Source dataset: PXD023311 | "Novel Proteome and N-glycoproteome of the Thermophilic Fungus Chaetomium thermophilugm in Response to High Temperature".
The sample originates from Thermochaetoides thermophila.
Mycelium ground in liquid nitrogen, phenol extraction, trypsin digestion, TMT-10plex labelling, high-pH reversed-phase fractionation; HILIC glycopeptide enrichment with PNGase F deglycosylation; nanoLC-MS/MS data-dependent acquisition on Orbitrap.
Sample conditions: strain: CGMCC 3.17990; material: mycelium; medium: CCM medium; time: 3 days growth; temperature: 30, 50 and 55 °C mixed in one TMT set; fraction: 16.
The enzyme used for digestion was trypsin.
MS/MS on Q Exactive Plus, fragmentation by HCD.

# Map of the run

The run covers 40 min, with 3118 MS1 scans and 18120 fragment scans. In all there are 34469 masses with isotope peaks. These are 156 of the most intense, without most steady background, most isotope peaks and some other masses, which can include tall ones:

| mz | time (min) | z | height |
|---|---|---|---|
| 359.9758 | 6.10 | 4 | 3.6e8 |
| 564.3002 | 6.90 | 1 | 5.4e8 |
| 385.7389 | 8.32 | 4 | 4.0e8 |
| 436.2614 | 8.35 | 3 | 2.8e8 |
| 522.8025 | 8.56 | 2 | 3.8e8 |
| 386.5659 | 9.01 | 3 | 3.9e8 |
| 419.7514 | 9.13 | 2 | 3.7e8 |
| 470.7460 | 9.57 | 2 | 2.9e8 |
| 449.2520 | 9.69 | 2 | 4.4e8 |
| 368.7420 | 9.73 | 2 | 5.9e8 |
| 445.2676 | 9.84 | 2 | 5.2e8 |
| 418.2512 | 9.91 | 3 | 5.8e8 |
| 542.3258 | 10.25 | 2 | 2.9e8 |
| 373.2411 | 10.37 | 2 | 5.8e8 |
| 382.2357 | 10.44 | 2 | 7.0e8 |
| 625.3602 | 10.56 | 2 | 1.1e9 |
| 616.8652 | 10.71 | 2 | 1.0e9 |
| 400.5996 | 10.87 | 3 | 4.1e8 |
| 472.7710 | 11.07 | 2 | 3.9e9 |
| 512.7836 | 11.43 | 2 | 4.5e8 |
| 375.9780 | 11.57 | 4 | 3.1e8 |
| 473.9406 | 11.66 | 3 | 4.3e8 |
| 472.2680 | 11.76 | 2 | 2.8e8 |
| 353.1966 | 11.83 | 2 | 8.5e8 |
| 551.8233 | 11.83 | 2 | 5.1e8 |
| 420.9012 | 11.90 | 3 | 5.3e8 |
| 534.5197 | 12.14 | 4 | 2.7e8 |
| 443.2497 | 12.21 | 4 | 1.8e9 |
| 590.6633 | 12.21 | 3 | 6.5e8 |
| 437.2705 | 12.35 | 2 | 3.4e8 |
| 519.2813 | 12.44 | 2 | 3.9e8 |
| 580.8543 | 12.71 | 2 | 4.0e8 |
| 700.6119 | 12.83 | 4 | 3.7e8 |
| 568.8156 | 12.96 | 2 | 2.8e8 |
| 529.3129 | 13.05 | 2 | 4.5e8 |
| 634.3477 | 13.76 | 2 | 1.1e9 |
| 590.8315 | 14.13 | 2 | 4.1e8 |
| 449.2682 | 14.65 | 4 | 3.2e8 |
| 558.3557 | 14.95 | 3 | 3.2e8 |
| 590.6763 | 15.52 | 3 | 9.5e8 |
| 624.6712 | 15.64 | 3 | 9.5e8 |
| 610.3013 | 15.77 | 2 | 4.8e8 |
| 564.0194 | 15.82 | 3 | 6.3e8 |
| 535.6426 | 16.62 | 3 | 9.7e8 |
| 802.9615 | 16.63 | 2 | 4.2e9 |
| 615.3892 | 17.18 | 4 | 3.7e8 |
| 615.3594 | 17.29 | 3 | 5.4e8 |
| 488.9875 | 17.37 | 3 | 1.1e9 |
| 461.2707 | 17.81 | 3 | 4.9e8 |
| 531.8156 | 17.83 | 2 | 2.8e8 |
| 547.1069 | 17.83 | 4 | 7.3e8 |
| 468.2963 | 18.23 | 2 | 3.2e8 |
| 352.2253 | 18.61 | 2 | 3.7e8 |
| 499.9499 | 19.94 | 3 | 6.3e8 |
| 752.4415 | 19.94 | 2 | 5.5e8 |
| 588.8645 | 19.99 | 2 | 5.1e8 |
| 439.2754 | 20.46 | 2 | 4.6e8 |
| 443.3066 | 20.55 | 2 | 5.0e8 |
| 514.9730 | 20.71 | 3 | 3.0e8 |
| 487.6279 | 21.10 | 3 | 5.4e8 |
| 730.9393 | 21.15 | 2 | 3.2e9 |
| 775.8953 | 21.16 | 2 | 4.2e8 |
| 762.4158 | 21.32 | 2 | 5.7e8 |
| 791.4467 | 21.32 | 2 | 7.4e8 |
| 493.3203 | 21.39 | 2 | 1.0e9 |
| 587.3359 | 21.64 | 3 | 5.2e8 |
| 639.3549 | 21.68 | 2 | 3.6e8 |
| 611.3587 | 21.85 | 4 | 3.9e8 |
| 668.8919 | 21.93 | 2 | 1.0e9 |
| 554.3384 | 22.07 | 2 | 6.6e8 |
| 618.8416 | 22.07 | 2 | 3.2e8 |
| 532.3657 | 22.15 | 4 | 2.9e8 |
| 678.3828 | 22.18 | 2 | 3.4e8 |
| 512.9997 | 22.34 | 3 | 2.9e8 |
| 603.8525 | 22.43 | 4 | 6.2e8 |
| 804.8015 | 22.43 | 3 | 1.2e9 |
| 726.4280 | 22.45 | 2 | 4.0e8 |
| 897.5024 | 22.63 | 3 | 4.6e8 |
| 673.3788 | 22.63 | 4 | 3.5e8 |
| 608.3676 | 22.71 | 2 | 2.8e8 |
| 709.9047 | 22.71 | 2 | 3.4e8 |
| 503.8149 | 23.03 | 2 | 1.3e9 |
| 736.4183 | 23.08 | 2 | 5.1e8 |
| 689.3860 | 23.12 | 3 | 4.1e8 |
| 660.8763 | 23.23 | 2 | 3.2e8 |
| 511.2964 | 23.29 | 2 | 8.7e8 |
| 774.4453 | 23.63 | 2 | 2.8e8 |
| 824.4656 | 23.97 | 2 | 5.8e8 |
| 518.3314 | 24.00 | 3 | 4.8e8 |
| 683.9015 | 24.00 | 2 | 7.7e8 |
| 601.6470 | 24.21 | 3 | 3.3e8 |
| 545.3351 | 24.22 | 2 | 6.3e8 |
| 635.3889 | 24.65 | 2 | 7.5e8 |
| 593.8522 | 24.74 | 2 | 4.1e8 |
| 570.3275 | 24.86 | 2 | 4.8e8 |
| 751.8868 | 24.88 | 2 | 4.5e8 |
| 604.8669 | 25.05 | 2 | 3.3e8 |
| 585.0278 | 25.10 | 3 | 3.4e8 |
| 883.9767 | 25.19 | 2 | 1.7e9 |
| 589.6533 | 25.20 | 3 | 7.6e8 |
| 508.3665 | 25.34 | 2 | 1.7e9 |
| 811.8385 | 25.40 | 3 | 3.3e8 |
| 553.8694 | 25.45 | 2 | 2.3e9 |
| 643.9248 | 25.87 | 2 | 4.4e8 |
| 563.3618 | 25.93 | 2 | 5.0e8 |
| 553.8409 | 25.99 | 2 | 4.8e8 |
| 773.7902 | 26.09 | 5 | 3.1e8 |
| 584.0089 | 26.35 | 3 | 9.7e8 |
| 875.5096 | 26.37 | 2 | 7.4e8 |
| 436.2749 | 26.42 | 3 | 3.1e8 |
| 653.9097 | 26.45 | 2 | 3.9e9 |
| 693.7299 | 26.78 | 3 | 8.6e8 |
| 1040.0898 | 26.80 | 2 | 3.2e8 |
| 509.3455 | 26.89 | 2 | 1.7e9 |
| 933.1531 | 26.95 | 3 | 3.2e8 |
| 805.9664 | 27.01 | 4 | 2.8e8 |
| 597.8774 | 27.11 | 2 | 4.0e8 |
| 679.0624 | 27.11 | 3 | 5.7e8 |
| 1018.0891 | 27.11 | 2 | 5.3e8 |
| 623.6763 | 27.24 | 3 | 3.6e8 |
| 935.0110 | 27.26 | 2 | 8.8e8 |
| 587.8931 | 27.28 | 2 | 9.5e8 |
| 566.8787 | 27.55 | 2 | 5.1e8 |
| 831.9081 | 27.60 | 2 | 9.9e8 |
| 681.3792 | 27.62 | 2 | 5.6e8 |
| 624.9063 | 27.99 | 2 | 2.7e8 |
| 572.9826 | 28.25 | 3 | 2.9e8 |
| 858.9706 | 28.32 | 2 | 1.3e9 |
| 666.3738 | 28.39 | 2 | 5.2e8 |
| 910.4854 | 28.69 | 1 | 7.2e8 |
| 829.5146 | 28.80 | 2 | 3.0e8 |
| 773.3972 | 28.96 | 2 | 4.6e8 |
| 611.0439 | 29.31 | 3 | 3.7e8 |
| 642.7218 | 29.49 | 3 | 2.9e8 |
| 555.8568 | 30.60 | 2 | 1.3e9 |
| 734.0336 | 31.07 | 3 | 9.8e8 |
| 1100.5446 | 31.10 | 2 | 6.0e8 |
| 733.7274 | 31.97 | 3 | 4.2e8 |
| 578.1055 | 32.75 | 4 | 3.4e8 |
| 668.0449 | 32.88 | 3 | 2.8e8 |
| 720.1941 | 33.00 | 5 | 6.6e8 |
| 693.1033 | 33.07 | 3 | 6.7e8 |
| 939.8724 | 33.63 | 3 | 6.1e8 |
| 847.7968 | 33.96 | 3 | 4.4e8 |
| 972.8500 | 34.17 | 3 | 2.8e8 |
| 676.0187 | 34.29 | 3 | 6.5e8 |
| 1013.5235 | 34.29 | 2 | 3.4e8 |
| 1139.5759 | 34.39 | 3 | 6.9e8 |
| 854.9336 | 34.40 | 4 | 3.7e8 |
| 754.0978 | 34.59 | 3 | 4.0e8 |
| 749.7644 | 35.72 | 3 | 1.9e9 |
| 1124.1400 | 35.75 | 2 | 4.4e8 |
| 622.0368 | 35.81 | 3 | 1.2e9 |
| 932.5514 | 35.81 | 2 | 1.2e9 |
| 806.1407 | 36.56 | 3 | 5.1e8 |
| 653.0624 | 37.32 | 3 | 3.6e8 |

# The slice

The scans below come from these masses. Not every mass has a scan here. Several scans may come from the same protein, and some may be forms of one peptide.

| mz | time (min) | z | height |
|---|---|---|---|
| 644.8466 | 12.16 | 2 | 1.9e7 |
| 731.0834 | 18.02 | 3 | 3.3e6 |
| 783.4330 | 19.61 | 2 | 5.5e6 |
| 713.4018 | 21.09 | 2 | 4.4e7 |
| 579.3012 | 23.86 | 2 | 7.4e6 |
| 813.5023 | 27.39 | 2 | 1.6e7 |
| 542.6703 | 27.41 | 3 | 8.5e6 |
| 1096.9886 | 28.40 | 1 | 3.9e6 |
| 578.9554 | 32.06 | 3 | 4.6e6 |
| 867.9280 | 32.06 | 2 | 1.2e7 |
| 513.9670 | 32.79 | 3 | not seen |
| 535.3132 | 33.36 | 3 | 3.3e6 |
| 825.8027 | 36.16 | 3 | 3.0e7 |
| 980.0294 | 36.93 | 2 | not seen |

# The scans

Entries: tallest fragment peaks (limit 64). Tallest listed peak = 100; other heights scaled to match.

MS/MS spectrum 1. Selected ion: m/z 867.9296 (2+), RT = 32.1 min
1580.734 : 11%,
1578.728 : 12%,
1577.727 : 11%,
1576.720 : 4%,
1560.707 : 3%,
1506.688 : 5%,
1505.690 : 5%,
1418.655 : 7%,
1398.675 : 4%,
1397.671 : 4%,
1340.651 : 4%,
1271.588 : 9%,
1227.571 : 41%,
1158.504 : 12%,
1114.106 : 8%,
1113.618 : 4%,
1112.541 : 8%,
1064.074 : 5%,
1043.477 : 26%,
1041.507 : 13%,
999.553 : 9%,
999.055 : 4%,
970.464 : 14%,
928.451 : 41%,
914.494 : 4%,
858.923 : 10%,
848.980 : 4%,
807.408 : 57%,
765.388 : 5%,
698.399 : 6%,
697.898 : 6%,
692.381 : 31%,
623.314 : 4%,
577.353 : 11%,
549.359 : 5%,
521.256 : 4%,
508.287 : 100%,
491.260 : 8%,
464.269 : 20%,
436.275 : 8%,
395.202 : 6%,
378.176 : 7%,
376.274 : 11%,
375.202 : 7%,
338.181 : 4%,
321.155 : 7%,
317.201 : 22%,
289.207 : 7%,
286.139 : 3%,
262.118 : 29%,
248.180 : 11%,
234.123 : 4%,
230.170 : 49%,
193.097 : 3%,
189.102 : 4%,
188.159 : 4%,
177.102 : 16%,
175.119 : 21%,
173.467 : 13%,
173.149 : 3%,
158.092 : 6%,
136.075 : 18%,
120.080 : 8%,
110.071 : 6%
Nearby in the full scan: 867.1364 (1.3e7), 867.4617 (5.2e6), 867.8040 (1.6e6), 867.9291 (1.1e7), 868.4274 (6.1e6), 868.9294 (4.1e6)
What each peak is: 175.12 y1+, 338.18 y2+, 395.20 y3+, 508.29 y4+, 623.31 y5+, 765.39 y7+, 928.45 y8+, 1043.48 y9+, 1158.50 y10+, 1271.59 y11+, 1418.66 y12+, 317.20 b1+, 464.27 b2+, 577.35 b3+, 692.38 b4+, 807.41 b5+, 970.46 b6+, 1041.51 b7+, 1112.54 b8+, 1227.57 b9+, 1340.65 b10+, 1397.67 b11+, 158.09 y1-NH3+, 321.16 y2-NH3+, 378.18 y3-NH3+, 491.26 y4-NH3+, 289.21 a1+, 436.28 a2+, 549.36 a3+, 858.92 p-H2O++, 286.14 DLG internal, 120.08 imm(F), 136.08 imm(Y), 230.17 tag ion, 1398.68 b11+ isotope
Interpretation: (+229.16)-SFLDDYAADLGYR (confident)

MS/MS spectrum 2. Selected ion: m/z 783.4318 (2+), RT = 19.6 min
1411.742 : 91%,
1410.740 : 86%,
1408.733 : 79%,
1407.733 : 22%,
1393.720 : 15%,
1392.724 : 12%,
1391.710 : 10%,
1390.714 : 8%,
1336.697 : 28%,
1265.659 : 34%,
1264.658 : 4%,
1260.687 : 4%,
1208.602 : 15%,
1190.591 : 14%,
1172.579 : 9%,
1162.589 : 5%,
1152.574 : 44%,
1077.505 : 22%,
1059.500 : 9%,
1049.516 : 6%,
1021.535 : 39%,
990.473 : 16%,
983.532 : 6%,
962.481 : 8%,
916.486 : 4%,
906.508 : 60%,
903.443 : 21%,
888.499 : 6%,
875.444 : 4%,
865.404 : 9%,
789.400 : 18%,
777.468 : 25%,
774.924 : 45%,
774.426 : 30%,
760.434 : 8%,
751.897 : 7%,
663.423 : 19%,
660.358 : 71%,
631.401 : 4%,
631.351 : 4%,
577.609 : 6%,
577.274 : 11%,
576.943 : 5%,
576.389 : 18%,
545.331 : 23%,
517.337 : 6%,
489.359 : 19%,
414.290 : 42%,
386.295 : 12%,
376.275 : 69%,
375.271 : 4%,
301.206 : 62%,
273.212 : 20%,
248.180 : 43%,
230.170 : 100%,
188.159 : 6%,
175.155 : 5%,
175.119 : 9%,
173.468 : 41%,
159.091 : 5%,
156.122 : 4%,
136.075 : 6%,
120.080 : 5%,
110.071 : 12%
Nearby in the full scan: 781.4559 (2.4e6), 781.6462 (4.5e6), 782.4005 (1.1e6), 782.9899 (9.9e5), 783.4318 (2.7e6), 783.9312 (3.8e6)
What each peak is: 376.28 y1+, 489.36 y2+, 576.39 y3+, 663.42 y4+, 777.47 y5+, 906.51 y6+, 1021.54 y7+, 1152.57 y8+, 1265.66 y9+, 301.21 b1+, 414.29 b2+, 545.33 b3+, 660.36 b4+, 789.40 b5+, 903.44 b6+, 990.47 b7+, 1077.51 b8+, 1190.59 b9+, 760.43 y5-NH3+, 888.50 y6-H2O+, 1059.50 b8-H2O+, 1172.58 b9-H2O+, 273.21 a1+, 386.30 a2+, 517.34 a3+, 875.44 a6+, 962.48 a7+, 1049.52 a8+, 1162.59 a9+, 774.43 p-H2O++, 774.92 p-NH3++, 230.17 tag ion
Interpretation: (+229.16)-ALMDENSSLK(+229.16) (confident)

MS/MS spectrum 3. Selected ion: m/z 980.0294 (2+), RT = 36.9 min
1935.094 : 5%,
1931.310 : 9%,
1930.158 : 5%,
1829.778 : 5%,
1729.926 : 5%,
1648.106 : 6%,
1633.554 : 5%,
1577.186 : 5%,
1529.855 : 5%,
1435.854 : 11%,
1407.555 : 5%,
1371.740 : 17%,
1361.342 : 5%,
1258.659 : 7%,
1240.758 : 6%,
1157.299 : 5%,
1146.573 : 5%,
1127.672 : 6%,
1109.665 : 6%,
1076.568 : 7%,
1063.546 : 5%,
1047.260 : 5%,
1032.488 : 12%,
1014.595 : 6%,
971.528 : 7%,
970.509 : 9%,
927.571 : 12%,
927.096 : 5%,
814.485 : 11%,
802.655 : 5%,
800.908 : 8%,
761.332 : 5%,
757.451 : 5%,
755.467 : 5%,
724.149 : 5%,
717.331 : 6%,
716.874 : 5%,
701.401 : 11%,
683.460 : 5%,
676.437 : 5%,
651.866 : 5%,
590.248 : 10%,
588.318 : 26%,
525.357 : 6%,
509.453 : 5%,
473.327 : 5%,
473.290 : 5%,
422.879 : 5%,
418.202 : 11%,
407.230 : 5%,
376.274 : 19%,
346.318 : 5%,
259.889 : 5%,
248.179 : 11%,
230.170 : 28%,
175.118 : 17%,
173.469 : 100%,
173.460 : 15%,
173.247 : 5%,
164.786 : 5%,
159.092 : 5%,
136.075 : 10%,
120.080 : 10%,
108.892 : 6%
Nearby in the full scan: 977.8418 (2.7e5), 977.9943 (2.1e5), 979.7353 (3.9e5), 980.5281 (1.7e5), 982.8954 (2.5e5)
What each peak is: 175.12 y1+, 418.20 y3+, 590.25 y5+, 1032.49 y9+, 1258.66 y11+, 1371.74 y12+, 473.29 b3+, 588.32 b4+, 701.40 b5+, 814.49 b6+, 927.57 b7+, 1014.60 b8+, 1127.67 b9+, 1240.76 b10+, 1109.67 b9-H2O+, 971.53 p-NH3++, 230.17 tag ion
Interpretation: (+229.16)-SGVDIIISIIEGDQDR (confident)

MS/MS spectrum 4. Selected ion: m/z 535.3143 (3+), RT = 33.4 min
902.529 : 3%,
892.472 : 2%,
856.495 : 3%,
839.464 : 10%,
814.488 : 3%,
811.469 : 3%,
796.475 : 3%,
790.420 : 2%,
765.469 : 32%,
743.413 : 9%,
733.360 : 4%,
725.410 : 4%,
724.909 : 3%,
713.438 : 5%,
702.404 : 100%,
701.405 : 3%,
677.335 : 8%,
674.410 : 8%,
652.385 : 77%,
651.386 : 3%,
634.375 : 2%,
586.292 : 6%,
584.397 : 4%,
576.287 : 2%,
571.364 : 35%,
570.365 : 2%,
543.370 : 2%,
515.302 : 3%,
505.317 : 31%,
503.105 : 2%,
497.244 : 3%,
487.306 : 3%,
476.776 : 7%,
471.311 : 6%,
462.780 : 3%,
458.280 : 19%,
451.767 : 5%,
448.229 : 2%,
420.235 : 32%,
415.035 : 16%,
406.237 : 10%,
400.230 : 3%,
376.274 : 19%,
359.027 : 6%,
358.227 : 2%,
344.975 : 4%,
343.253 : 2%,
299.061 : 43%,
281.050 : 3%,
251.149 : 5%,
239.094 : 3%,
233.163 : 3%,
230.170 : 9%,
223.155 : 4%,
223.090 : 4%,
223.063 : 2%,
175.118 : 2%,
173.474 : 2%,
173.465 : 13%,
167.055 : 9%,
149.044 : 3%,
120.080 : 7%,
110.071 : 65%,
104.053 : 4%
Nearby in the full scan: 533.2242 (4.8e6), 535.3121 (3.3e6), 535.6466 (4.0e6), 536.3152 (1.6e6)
What each peak is: 376.27 y1+, 505.32 y2+, 652.39 y3+, 765.47 y4+, 902.53 y5+, 451.77 y5++, 343.25 b1+, 458.28 b2+, 571.36 b3+, 702.40 b4+, 839.46 b5+, 420.24 b5++, 476.78 b6++, 487.31 y2-H2O+, 634.38 y3-H2O+, 543.37 a3+, 674.41 a4+, 811.47 a5+, 223.16 HL-CO internal, 251.15 HL internal, 104.05 imm(M), 110.07 imm(H), 120.08 imm(F), 230.17 tag ion
Interpretation: (+229.16)-LDLMHLFEK(+229.16) (confident)

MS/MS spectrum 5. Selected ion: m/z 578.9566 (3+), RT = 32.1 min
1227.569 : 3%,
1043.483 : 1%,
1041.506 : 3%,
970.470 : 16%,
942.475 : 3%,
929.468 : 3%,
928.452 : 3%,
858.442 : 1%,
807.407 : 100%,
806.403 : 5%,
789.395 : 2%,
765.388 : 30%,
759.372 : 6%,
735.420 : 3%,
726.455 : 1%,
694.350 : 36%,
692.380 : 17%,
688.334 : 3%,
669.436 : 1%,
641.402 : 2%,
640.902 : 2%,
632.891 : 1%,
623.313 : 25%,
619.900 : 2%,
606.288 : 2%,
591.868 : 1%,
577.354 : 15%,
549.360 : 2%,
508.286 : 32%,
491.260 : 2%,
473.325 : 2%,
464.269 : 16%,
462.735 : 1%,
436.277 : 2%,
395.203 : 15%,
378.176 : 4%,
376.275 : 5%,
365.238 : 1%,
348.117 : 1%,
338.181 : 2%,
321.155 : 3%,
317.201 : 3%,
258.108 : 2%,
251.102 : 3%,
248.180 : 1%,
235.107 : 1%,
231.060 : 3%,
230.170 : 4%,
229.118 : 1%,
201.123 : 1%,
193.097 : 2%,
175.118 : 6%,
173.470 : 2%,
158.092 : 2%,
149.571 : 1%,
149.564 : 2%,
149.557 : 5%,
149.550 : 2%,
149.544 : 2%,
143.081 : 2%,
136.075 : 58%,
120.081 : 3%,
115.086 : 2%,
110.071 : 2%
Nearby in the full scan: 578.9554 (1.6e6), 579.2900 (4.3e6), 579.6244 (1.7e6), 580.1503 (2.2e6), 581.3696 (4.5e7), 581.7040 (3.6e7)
Same neutral mass as scan 1, in a different charge state and at about the same time. Shared peaks include scan 1's y1+, y2+, y3+, y4+, y5+, y7+, y8+ and y9+.
What each peak is: 175.12 y1+, 338.18 y2+, 395.20 y3+, 508.29 y4+, 623.31 y5+, 694.35 y6+, 765.39 y7+, 928.45 y8+, 1043.48 y9+, 317.20 b1+, 464.27 b2+, 577.35 b3+, 692.38 b4+, 807.41 b5+, 970.47 b6+, 1041.51 b7+, 1227.57 b9+, 158.09 y1-NH3+, 321.16 y2-NH3+, 378.18 y3-NH3+, 491.26 y4-NH3+, 606.29 y5-NH3+, 789.40 b5-H2O+, 436.28 a2+, 549.36 a3+, 942.48 a6+, 115.09 AA-CO internal, 143.08 AA internal, 201.12 LD-CO internal, 229.12 LD internal, 231.06 DD internal, 235.11 YA internal, 258.11 AAD internal, 120.08 imm(F), 136.08 imm(Y), 230.17 tag ion
Interpretation: (+229.16)-SFLDDYAADLGYR (confident)

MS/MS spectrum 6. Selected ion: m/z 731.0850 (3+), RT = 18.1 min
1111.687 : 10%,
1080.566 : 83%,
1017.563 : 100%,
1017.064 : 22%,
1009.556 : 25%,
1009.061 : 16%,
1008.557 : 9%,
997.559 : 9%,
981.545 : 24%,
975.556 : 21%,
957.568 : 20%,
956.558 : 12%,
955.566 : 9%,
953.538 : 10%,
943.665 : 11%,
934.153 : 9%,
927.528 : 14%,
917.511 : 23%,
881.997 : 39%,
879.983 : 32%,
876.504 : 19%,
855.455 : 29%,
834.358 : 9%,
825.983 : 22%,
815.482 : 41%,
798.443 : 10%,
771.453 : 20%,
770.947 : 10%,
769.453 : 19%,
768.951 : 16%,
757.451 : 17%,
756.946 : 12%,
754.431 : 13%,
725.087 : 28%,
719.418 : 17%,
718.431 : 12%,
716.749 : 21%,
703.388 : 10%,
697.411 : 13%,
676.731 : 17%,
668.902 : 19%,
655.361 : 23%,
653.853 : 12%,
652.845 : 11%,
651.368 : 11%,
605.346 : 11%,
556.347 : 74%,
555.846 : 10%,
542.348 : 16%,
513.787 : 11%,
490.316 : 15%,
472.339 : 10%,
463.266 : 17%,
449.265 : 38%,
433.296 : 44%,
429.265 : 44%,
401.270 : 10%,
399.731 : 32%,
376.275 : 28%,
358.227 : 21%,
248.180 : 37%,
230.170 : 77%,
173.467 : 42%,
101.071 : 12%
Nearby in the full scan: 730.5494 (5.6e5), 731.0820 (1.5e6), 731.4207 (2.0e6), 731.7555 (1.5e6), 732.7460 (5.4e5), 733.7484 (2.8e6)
What each peak is: 376.28 y1+, 433.30 y2+, 651.37 y3+, 798.44 y4+, 855.46 y5+, 1080.57 y7+, 719.42 y8++, 768.95 y9++, 882.00 y11++, 917.51 y12++, 358.23 b2+, 429.27 b3+, 655.36 b5+, 754.43 b6+, 1111.69 b7+, 556.35 b7++, 668.90 b9++, 697.41 b10++, 770.95 b11++, 879.98 b12++, 401.27 a3+, 725.09 p-H2O+++, 101.07 imm(Q), 230.17 tag ion, 769.45 y9++ isotope
Interpretation: (+229.16)-GAAPEVK(+229.16)PQGFW(+31.99)GK(+229.16) (fairly confident)

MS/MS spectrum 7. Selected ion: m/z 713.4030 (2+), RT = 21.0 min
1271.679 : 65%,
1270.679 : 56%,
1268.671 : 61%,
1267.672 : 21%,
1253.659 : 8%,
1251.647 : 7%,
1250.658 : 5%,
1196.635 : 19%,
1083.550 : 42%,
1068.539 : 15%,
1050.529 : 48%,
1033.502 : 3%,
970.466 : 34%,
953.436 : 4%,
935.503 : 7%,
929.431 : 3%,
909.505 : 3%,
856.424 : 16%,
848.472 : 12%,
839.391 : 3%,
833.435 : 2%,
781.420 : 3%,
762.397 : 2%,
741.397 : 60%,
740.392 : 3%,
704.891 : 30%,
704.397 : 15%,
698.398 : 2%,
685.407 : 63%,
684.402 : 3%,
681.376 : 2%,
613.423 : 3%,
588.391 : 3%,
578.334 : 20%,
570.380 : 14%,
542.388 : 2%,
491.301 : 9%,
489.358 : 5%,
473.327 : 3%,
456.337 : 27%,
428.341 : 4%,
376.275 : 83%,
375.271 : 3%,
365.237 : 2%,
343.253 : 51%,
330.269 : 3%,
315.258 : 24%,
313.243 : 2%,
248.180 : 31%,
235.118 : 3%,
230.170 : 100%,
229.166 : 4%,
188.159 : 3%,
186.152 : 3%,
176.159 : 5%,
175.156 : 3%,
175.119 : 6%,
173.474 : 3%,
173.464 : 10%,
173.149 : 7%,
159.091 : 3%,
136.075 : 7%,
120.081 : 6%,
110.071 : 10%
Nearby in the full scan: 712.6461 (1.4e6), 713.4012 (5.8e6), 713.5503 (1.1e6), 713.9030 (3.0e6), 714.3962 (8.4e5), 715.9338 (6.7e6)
What each peak is: 376.28 y1+, 491.30 y2+, 578.33 y3+, 741.40 y4+, 856.42 y5+, 970.47 y6+, 1083.55 y7+, 343.25 b1+, 456.34 b2+, 570.38 b3+, 685.41 b4+, 848.47 b5+, 935.50 b6+, 1050.53 b7+, 839.39 y5-NH3+, 953.44 y6-NH3+, 1033.50 b7-NH3+, 315.26 a1+, 428.34 a2+, 542.39 a3+, 704.40 p-H2O++, 704.89 p-NH3++, 136.08 imm(Y), 230.17 tag ion
Interpretation: (+229.16)-LLNDYSDK(+229.16) (confident)

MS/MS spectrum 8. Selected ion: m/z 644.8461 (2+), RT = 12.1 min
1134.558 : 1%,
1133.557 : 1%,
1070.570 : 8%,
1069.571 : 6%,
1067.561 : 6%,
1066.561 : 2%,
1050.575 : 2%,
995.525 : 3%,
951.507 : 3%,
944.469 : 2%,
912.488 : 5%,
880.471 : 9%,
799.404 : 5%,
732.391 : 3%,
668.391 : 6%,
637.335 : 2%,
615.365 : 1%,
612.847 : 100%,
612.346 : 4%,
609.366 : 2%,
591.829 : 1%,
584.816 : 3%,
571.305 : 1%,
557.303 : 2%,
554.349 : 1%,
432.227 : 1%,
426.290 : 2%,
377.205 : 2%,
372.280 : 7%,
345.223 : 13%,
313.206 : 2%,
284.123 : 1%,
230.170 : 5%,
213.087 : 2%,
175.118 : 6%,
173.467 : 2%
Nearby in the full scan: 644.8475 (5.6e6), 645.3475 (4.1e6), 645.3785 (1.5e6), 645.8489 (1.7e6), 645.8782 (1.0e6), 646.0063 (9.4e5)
What each peak is: 175.12 y1+, 345.22 y3+, 557.30 y5+, 799.40 y8+, 912.49 y9+, 377.21 b1+, 732.39 b5+, 944.47 b7+, 426.29 b2-CH4SO+, 554.35 b4-CH4SO+, 668.39 b5-CH4SO+, 880.47 b7-CH4SO+, 951.51 b8-CH4SO+, 1050.58 b9-CH4SO+, 612.85 p-CH4SO++, 230.17 tag ion
Interpretation: (+229.16)-M(+15.99)IGANPDAVR (confident)

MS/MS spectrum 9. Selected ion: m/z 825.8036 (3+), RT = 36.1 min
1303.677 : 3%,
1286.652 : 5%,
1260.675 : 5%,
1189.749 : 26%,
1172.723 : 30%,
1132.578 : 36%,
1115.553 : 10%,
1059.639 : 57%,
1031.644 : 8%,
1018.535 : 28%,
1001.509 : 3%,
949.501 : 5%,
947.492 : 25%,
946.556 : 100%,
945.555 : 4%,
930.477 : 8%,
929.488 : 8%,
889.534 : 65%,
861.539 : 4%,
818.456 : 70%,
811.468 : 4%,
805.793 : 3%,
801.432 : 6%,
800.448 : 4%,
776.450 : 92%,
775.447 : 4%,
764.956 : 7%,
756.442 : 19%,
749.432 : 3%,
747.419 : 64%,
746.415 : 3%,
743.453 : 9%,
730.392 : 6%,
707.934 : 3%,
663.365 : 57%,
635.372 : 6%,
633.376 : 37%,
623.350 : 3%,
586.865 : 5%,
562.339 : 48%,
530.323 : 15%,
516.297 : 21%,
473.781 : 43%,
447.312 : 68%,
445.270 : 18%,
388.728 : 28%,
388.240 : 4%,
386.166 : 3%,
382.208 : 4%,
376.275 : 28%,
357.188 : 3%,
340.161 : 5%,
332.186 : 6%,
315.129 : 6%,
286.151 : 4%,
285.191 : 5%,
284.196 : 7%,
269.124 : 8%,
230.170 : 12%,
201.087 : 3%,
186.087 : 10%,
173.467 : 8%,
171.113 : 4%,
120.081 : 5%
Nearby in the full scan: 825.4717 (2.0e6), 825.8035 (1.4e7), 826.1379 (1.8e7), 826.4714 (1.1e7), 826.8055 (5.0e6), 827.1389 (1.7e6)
What each peak is: nothing assigned
Interpretation: no confident match

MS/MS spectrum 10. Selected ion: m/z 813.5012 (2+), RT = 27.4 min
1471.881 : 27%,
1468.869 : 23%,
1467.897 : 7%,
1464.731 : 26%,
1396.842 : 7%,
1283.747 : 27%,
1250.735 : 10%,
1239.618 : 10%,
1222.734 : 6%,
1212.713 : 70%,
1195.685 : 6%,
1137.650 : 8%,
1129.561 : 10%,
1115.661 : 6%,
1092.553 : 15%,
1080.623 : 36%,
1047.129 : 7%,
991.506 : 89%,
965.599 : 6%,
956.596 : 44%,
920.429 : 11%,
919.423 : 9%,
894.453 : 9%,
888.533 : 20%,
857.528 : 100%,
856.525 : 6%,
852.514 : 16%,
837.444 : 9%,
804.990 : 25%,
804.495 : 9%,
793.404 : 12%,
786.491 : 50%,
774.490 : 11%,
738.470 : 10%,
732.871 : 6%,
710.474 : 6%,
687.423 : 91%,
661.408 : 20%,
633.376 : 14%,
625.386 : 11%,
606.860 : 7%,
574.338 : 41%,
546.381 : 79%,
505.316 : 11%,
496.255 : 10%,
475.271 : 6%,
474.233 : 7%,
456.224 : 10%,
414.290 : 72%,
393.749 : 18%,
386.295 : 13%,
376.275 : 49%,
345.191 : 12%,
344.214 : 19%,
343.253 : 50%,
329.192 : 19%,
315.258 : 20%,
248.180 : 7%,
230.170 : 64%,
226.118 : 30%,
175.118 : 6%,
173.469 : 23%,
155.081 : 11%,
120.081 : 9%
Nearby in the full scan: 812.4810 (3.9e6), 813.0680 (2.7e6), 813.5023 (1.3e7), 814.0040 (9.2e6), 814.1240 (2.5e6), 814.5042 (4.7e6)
What each peak is: 376.28 y1+, 546.38 y3+, 661.41 y4+, 774.49 y5+, 888.53 y6+, 1115.66 y8+, 1212.71 y9+, 606.86 y9++, 1283.75 y10+, 343.25 b1+, 414.29 b2+, 625.39 b4+, 738.47 b5+, 852.51 b6+, 965.60 b7+, 1080.62 b8+, 1137.65 b9+, 1250.74 b10+, 1195.69 y9-NH3+, 633.38 y10-H2O++, 315.26 a1+, 386.30 a2+, 710.47 a5+, 1222.73 a10+, 804.50 p-H2O++, 804.99 p-NH3++, 230.17 tag ion
Interpretation: (+229.16)-LAPNLNLDGIK(+229.16) (confident)

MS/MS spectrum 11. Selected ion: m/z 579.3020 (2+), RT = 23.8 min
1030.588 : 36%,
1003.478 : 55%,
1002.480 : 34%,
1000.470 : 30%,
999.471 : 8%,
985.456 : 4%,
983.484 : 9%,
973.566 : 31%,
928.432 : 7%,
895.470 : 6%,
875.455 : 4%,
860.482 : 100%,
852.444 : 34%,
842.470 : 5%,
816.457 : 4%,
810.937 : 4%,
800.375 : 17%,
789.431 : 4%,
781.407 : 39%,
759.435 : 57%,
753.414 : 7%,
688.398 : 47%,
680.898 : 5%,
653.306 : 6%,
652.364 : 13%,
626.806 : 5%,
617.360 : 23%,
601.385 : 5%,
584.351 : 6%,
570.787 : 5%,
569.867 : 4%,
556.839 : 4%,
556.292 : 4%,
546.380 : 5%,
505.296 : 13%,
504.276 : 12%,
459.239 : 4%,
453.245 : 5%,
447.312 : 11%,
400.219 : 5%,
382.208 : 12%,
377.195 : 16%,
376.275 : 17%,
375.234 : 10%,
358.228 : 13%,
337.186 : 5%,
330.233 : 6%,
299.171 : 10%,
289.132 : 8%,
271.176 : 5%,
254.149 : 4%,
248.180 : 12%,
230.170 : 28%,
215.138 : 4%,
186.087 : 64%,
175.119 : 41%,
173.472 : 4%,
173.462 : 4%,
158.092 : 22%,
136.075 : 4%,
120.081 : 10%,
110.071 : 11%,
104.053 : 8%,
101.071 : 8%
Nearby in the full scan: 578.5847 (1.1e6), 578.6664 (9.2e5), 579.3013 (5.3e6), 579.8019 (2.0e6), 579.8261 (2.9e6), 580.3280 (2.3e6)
What each peak is: 175.12 y1+, 377.20 y3+, 653.31 y5+, 800.38 y6+, 358.23 b1+, 505.30 b2+, 652.36 b3+, 781.41 b4+, 852.44 b5+, 983.48 b6+, 158.09 y1-NH3+, 289.13 y2-NH3+, 330.23 a1+, 753.41 a4+, 570.79 p-NH3++, 101.07 imm(Q), 104.05 imm(M), 120.08 imm(F), 230.17 tag ion
Interpretation: (+229.16)-QFFEAMR (confident)

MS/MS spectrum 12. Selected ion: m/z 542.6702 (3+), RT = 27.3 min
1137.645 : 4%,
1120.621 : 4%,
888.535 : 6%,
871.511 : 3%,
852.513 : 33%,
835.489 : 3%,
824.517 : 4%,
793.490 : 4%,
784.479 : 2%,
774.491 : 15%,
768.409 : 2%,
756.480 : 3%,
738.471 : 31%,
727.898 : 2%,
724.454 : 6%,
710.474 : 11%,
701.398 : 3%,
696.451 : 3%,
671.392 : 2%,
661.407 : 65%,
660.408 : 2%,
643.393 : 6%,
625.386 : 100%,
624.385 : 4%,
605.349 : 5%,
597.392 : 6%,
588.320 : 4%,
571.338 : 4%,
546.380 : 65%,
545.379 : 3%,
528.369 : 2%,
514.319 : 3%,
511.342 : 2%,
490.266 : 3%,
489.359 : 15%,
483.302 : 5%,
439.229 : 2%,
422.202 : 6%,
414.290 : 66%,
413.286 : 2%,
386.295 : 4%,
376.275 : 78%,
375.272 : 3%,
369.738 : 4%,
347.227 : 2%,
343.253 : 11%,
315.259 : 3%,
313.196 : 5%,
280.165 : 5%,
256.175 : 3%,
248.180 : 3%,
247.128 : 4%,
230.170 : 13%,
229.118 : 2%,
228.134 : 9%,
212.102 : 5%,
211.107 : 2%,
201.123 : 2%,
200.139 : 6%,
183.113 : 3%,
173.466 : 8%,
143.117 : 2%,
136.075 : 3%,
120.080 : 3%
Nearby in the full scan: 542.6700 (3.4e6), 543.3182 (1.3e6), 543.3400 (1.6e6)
The same neutral mass as scan 10, in a different charge state and at about the same time. The peaks in common include scan 10's b5+, b6+, b9+, y1+, y3+, y4+, y5+ and y6+.
What each peak is: 376.28 y1+, 489.36 y2+, 546.38 y3+, 661.41 y4+, 774.49 y5+, 888.54 y6+, 343.25 b1+, 414.29 b2+, 511.34 b3+, 625.39 b4+, 738.47 b5+, 852.51 b6+, 1137.65 b9+, 528.37 y3-H2O+, 643.39 y4-H2O+, 756.48 y5-H2O+, 871.51 y6-NH3+, 835.49 b6-NH3+, 1120.62 b9-NH3+, 315.26 a1+, 386.30 a2+, 597.39 a4+, 710.47 a5+, 824.52 a6+, 200.14 NL-CO internal, 201.12 LD-CO internal, 212.10 PN internal, 228.13 NL internal, 229.12 LD internal, 439.23 PNLN internal, 230.17 tag ion
Interpretation: (+229.16)-LAPNLNLDGIK(+229.16) (confident)

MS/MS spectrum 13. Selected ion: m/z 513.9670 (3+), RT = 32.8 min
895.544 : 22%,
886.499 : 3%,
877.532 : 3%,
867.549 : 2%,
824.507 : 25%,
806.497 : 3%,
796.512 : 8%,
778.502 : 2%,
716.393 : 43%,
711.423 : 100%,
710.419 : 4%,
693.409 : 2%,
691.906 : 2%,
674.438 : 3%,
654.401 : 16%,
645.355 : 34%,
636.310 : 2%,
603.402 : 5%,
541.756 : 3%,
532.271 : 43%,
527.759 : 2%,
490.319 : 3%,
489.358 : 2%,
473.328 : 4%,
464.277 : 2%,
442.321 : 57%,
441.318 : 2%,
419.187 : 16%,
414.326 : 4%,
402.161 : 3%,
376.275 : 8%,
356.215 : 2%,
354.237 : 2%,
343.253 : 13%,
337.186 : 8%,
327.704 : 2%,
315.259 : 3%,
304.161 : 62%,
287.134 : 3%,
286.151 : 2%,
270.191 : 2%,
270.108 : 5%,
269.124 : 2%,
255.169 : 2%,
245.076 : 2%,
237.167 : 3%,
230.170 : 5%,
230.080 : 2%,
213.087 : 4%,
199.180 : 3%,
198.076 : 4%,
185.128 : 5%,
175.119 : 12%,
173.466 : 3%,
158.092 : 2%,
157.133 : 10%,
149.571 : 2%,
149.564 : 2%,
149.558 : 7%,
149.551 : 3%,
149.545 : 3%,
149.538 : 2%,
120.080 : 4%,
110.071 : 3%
What each peak is: 175.12 y1+, 304.16 y2+, 419.19 y3+, 532.27 y4+, 645.36 y5+, 716.39 y6+, 886.50 y8+, 343.25 b1+, 442.32 b2+, 654.40 b4+, 711.42 b5+, 824.51 b6+, 895.54 b7+, 158.09 y1-NH3+, 286.15 y2-H2O+, 287.13 y2-NH3+, 402.16 y3-NH3+, 693.41 b5-H2O+, 806.50 b6-H2O+, 877.53 b7-H2O+, 315.26 a1+, 414.33 a2+, 796.51 a6+, 867.55 a7+, 157.13 LA-CO internal, 185.13 LA internal, 213.09 PD internal, 245.08 DE internal, 270.11 PDG internal, 230.17 tag ion
Interpretation: (+229.16)-LVPDGLAILDER (confident)

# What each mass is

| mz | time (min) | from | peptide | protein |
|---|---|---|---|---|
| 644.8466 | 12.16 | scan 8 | (+229.16)-M(+15.99)IGANPDAVR | ATP synthase f chain-like protein (G0S3Y6) |
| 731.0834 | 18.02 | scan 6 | (+229.16)-GAAPEVK(+229.16)PQGFW(+31.99)GK(+229.16) | ATP synthase f chain-like protein (G0S3Y6) |
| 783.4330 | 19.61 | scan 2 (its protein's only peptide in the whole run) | (+229.16)-ALMDENSSLK(+229.16) | E3 ubiquitin protein ligase (G0S619) (rests on one peptide) |
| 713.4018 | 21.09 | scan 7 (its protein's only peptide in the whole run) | (+229.16)-LLNDYSDK(+229.16) | Reductase-like protein (G0S0W6) (rests on one peptide) |
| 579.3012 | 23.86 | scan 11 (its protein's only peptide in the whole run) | (+229.16)-QFFEAMR | CTHT_0020930_2 (rests on one peptide) |
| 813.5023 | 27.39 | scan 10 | (+229.16)-LAPNLNLDGIK(+229.16) | Ubiquitin-like modifier-activating enzyme ATG7 (G0SDM2) |
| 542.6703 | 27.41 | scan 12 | (+229.16)-LAPNLNLDGIK(+229.16) | Ubiquitin-like modifier-activating enzyme ATG7 (G0SDM2) |
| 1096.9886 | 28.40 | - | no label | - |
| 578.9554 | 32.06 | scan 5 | (+229.16)-SFLDDYAADLGYR | Ubiquitin-like modifier-activating enzyme ATG7 (G0SDM2) |
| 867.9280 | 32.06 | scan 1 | (+229.16)-SFLDDYAADLGYR | Ubiquitin-like modifier-activating enzyme ATG7 (G0SDM2) |
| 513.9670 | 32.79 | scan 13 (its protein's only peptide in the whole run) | (+229.16)-LVPDGLAILDER | Glycogen debranching enzyme (G0SC60) (rests on one peptide) |
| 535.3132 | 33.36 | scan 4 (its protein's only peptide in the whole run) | (+229.16)-LDLMHLFEK(+229.16) | U three protein 23 (G0S0E2) (rests on one peptide) |
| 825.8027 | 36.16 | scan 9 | no label | - |
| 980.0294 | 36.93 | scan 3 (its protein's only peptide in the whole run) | (+229.16)-SGVDIIISIIEGDQDR | MTR3 (rests on one peptide) |

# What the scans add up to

- Scans 1, 5, 10 and 12: 2 peptides of Ubiquitin-like modifier-activating enzyme ATG7 (CTHT_0052280, G0SDM2, Chaetomium thermophilum). These scans cover residues 202-214 and 352-362 of its 699 residues.
- Scans 6 and 8: 2 peptides of ATP synthase f chain-like protein (CTHT_0039330, G0S3Y6, Chaetomium thermophilum). These scans cover residues 22-31 and 45-58 of its 101 residues.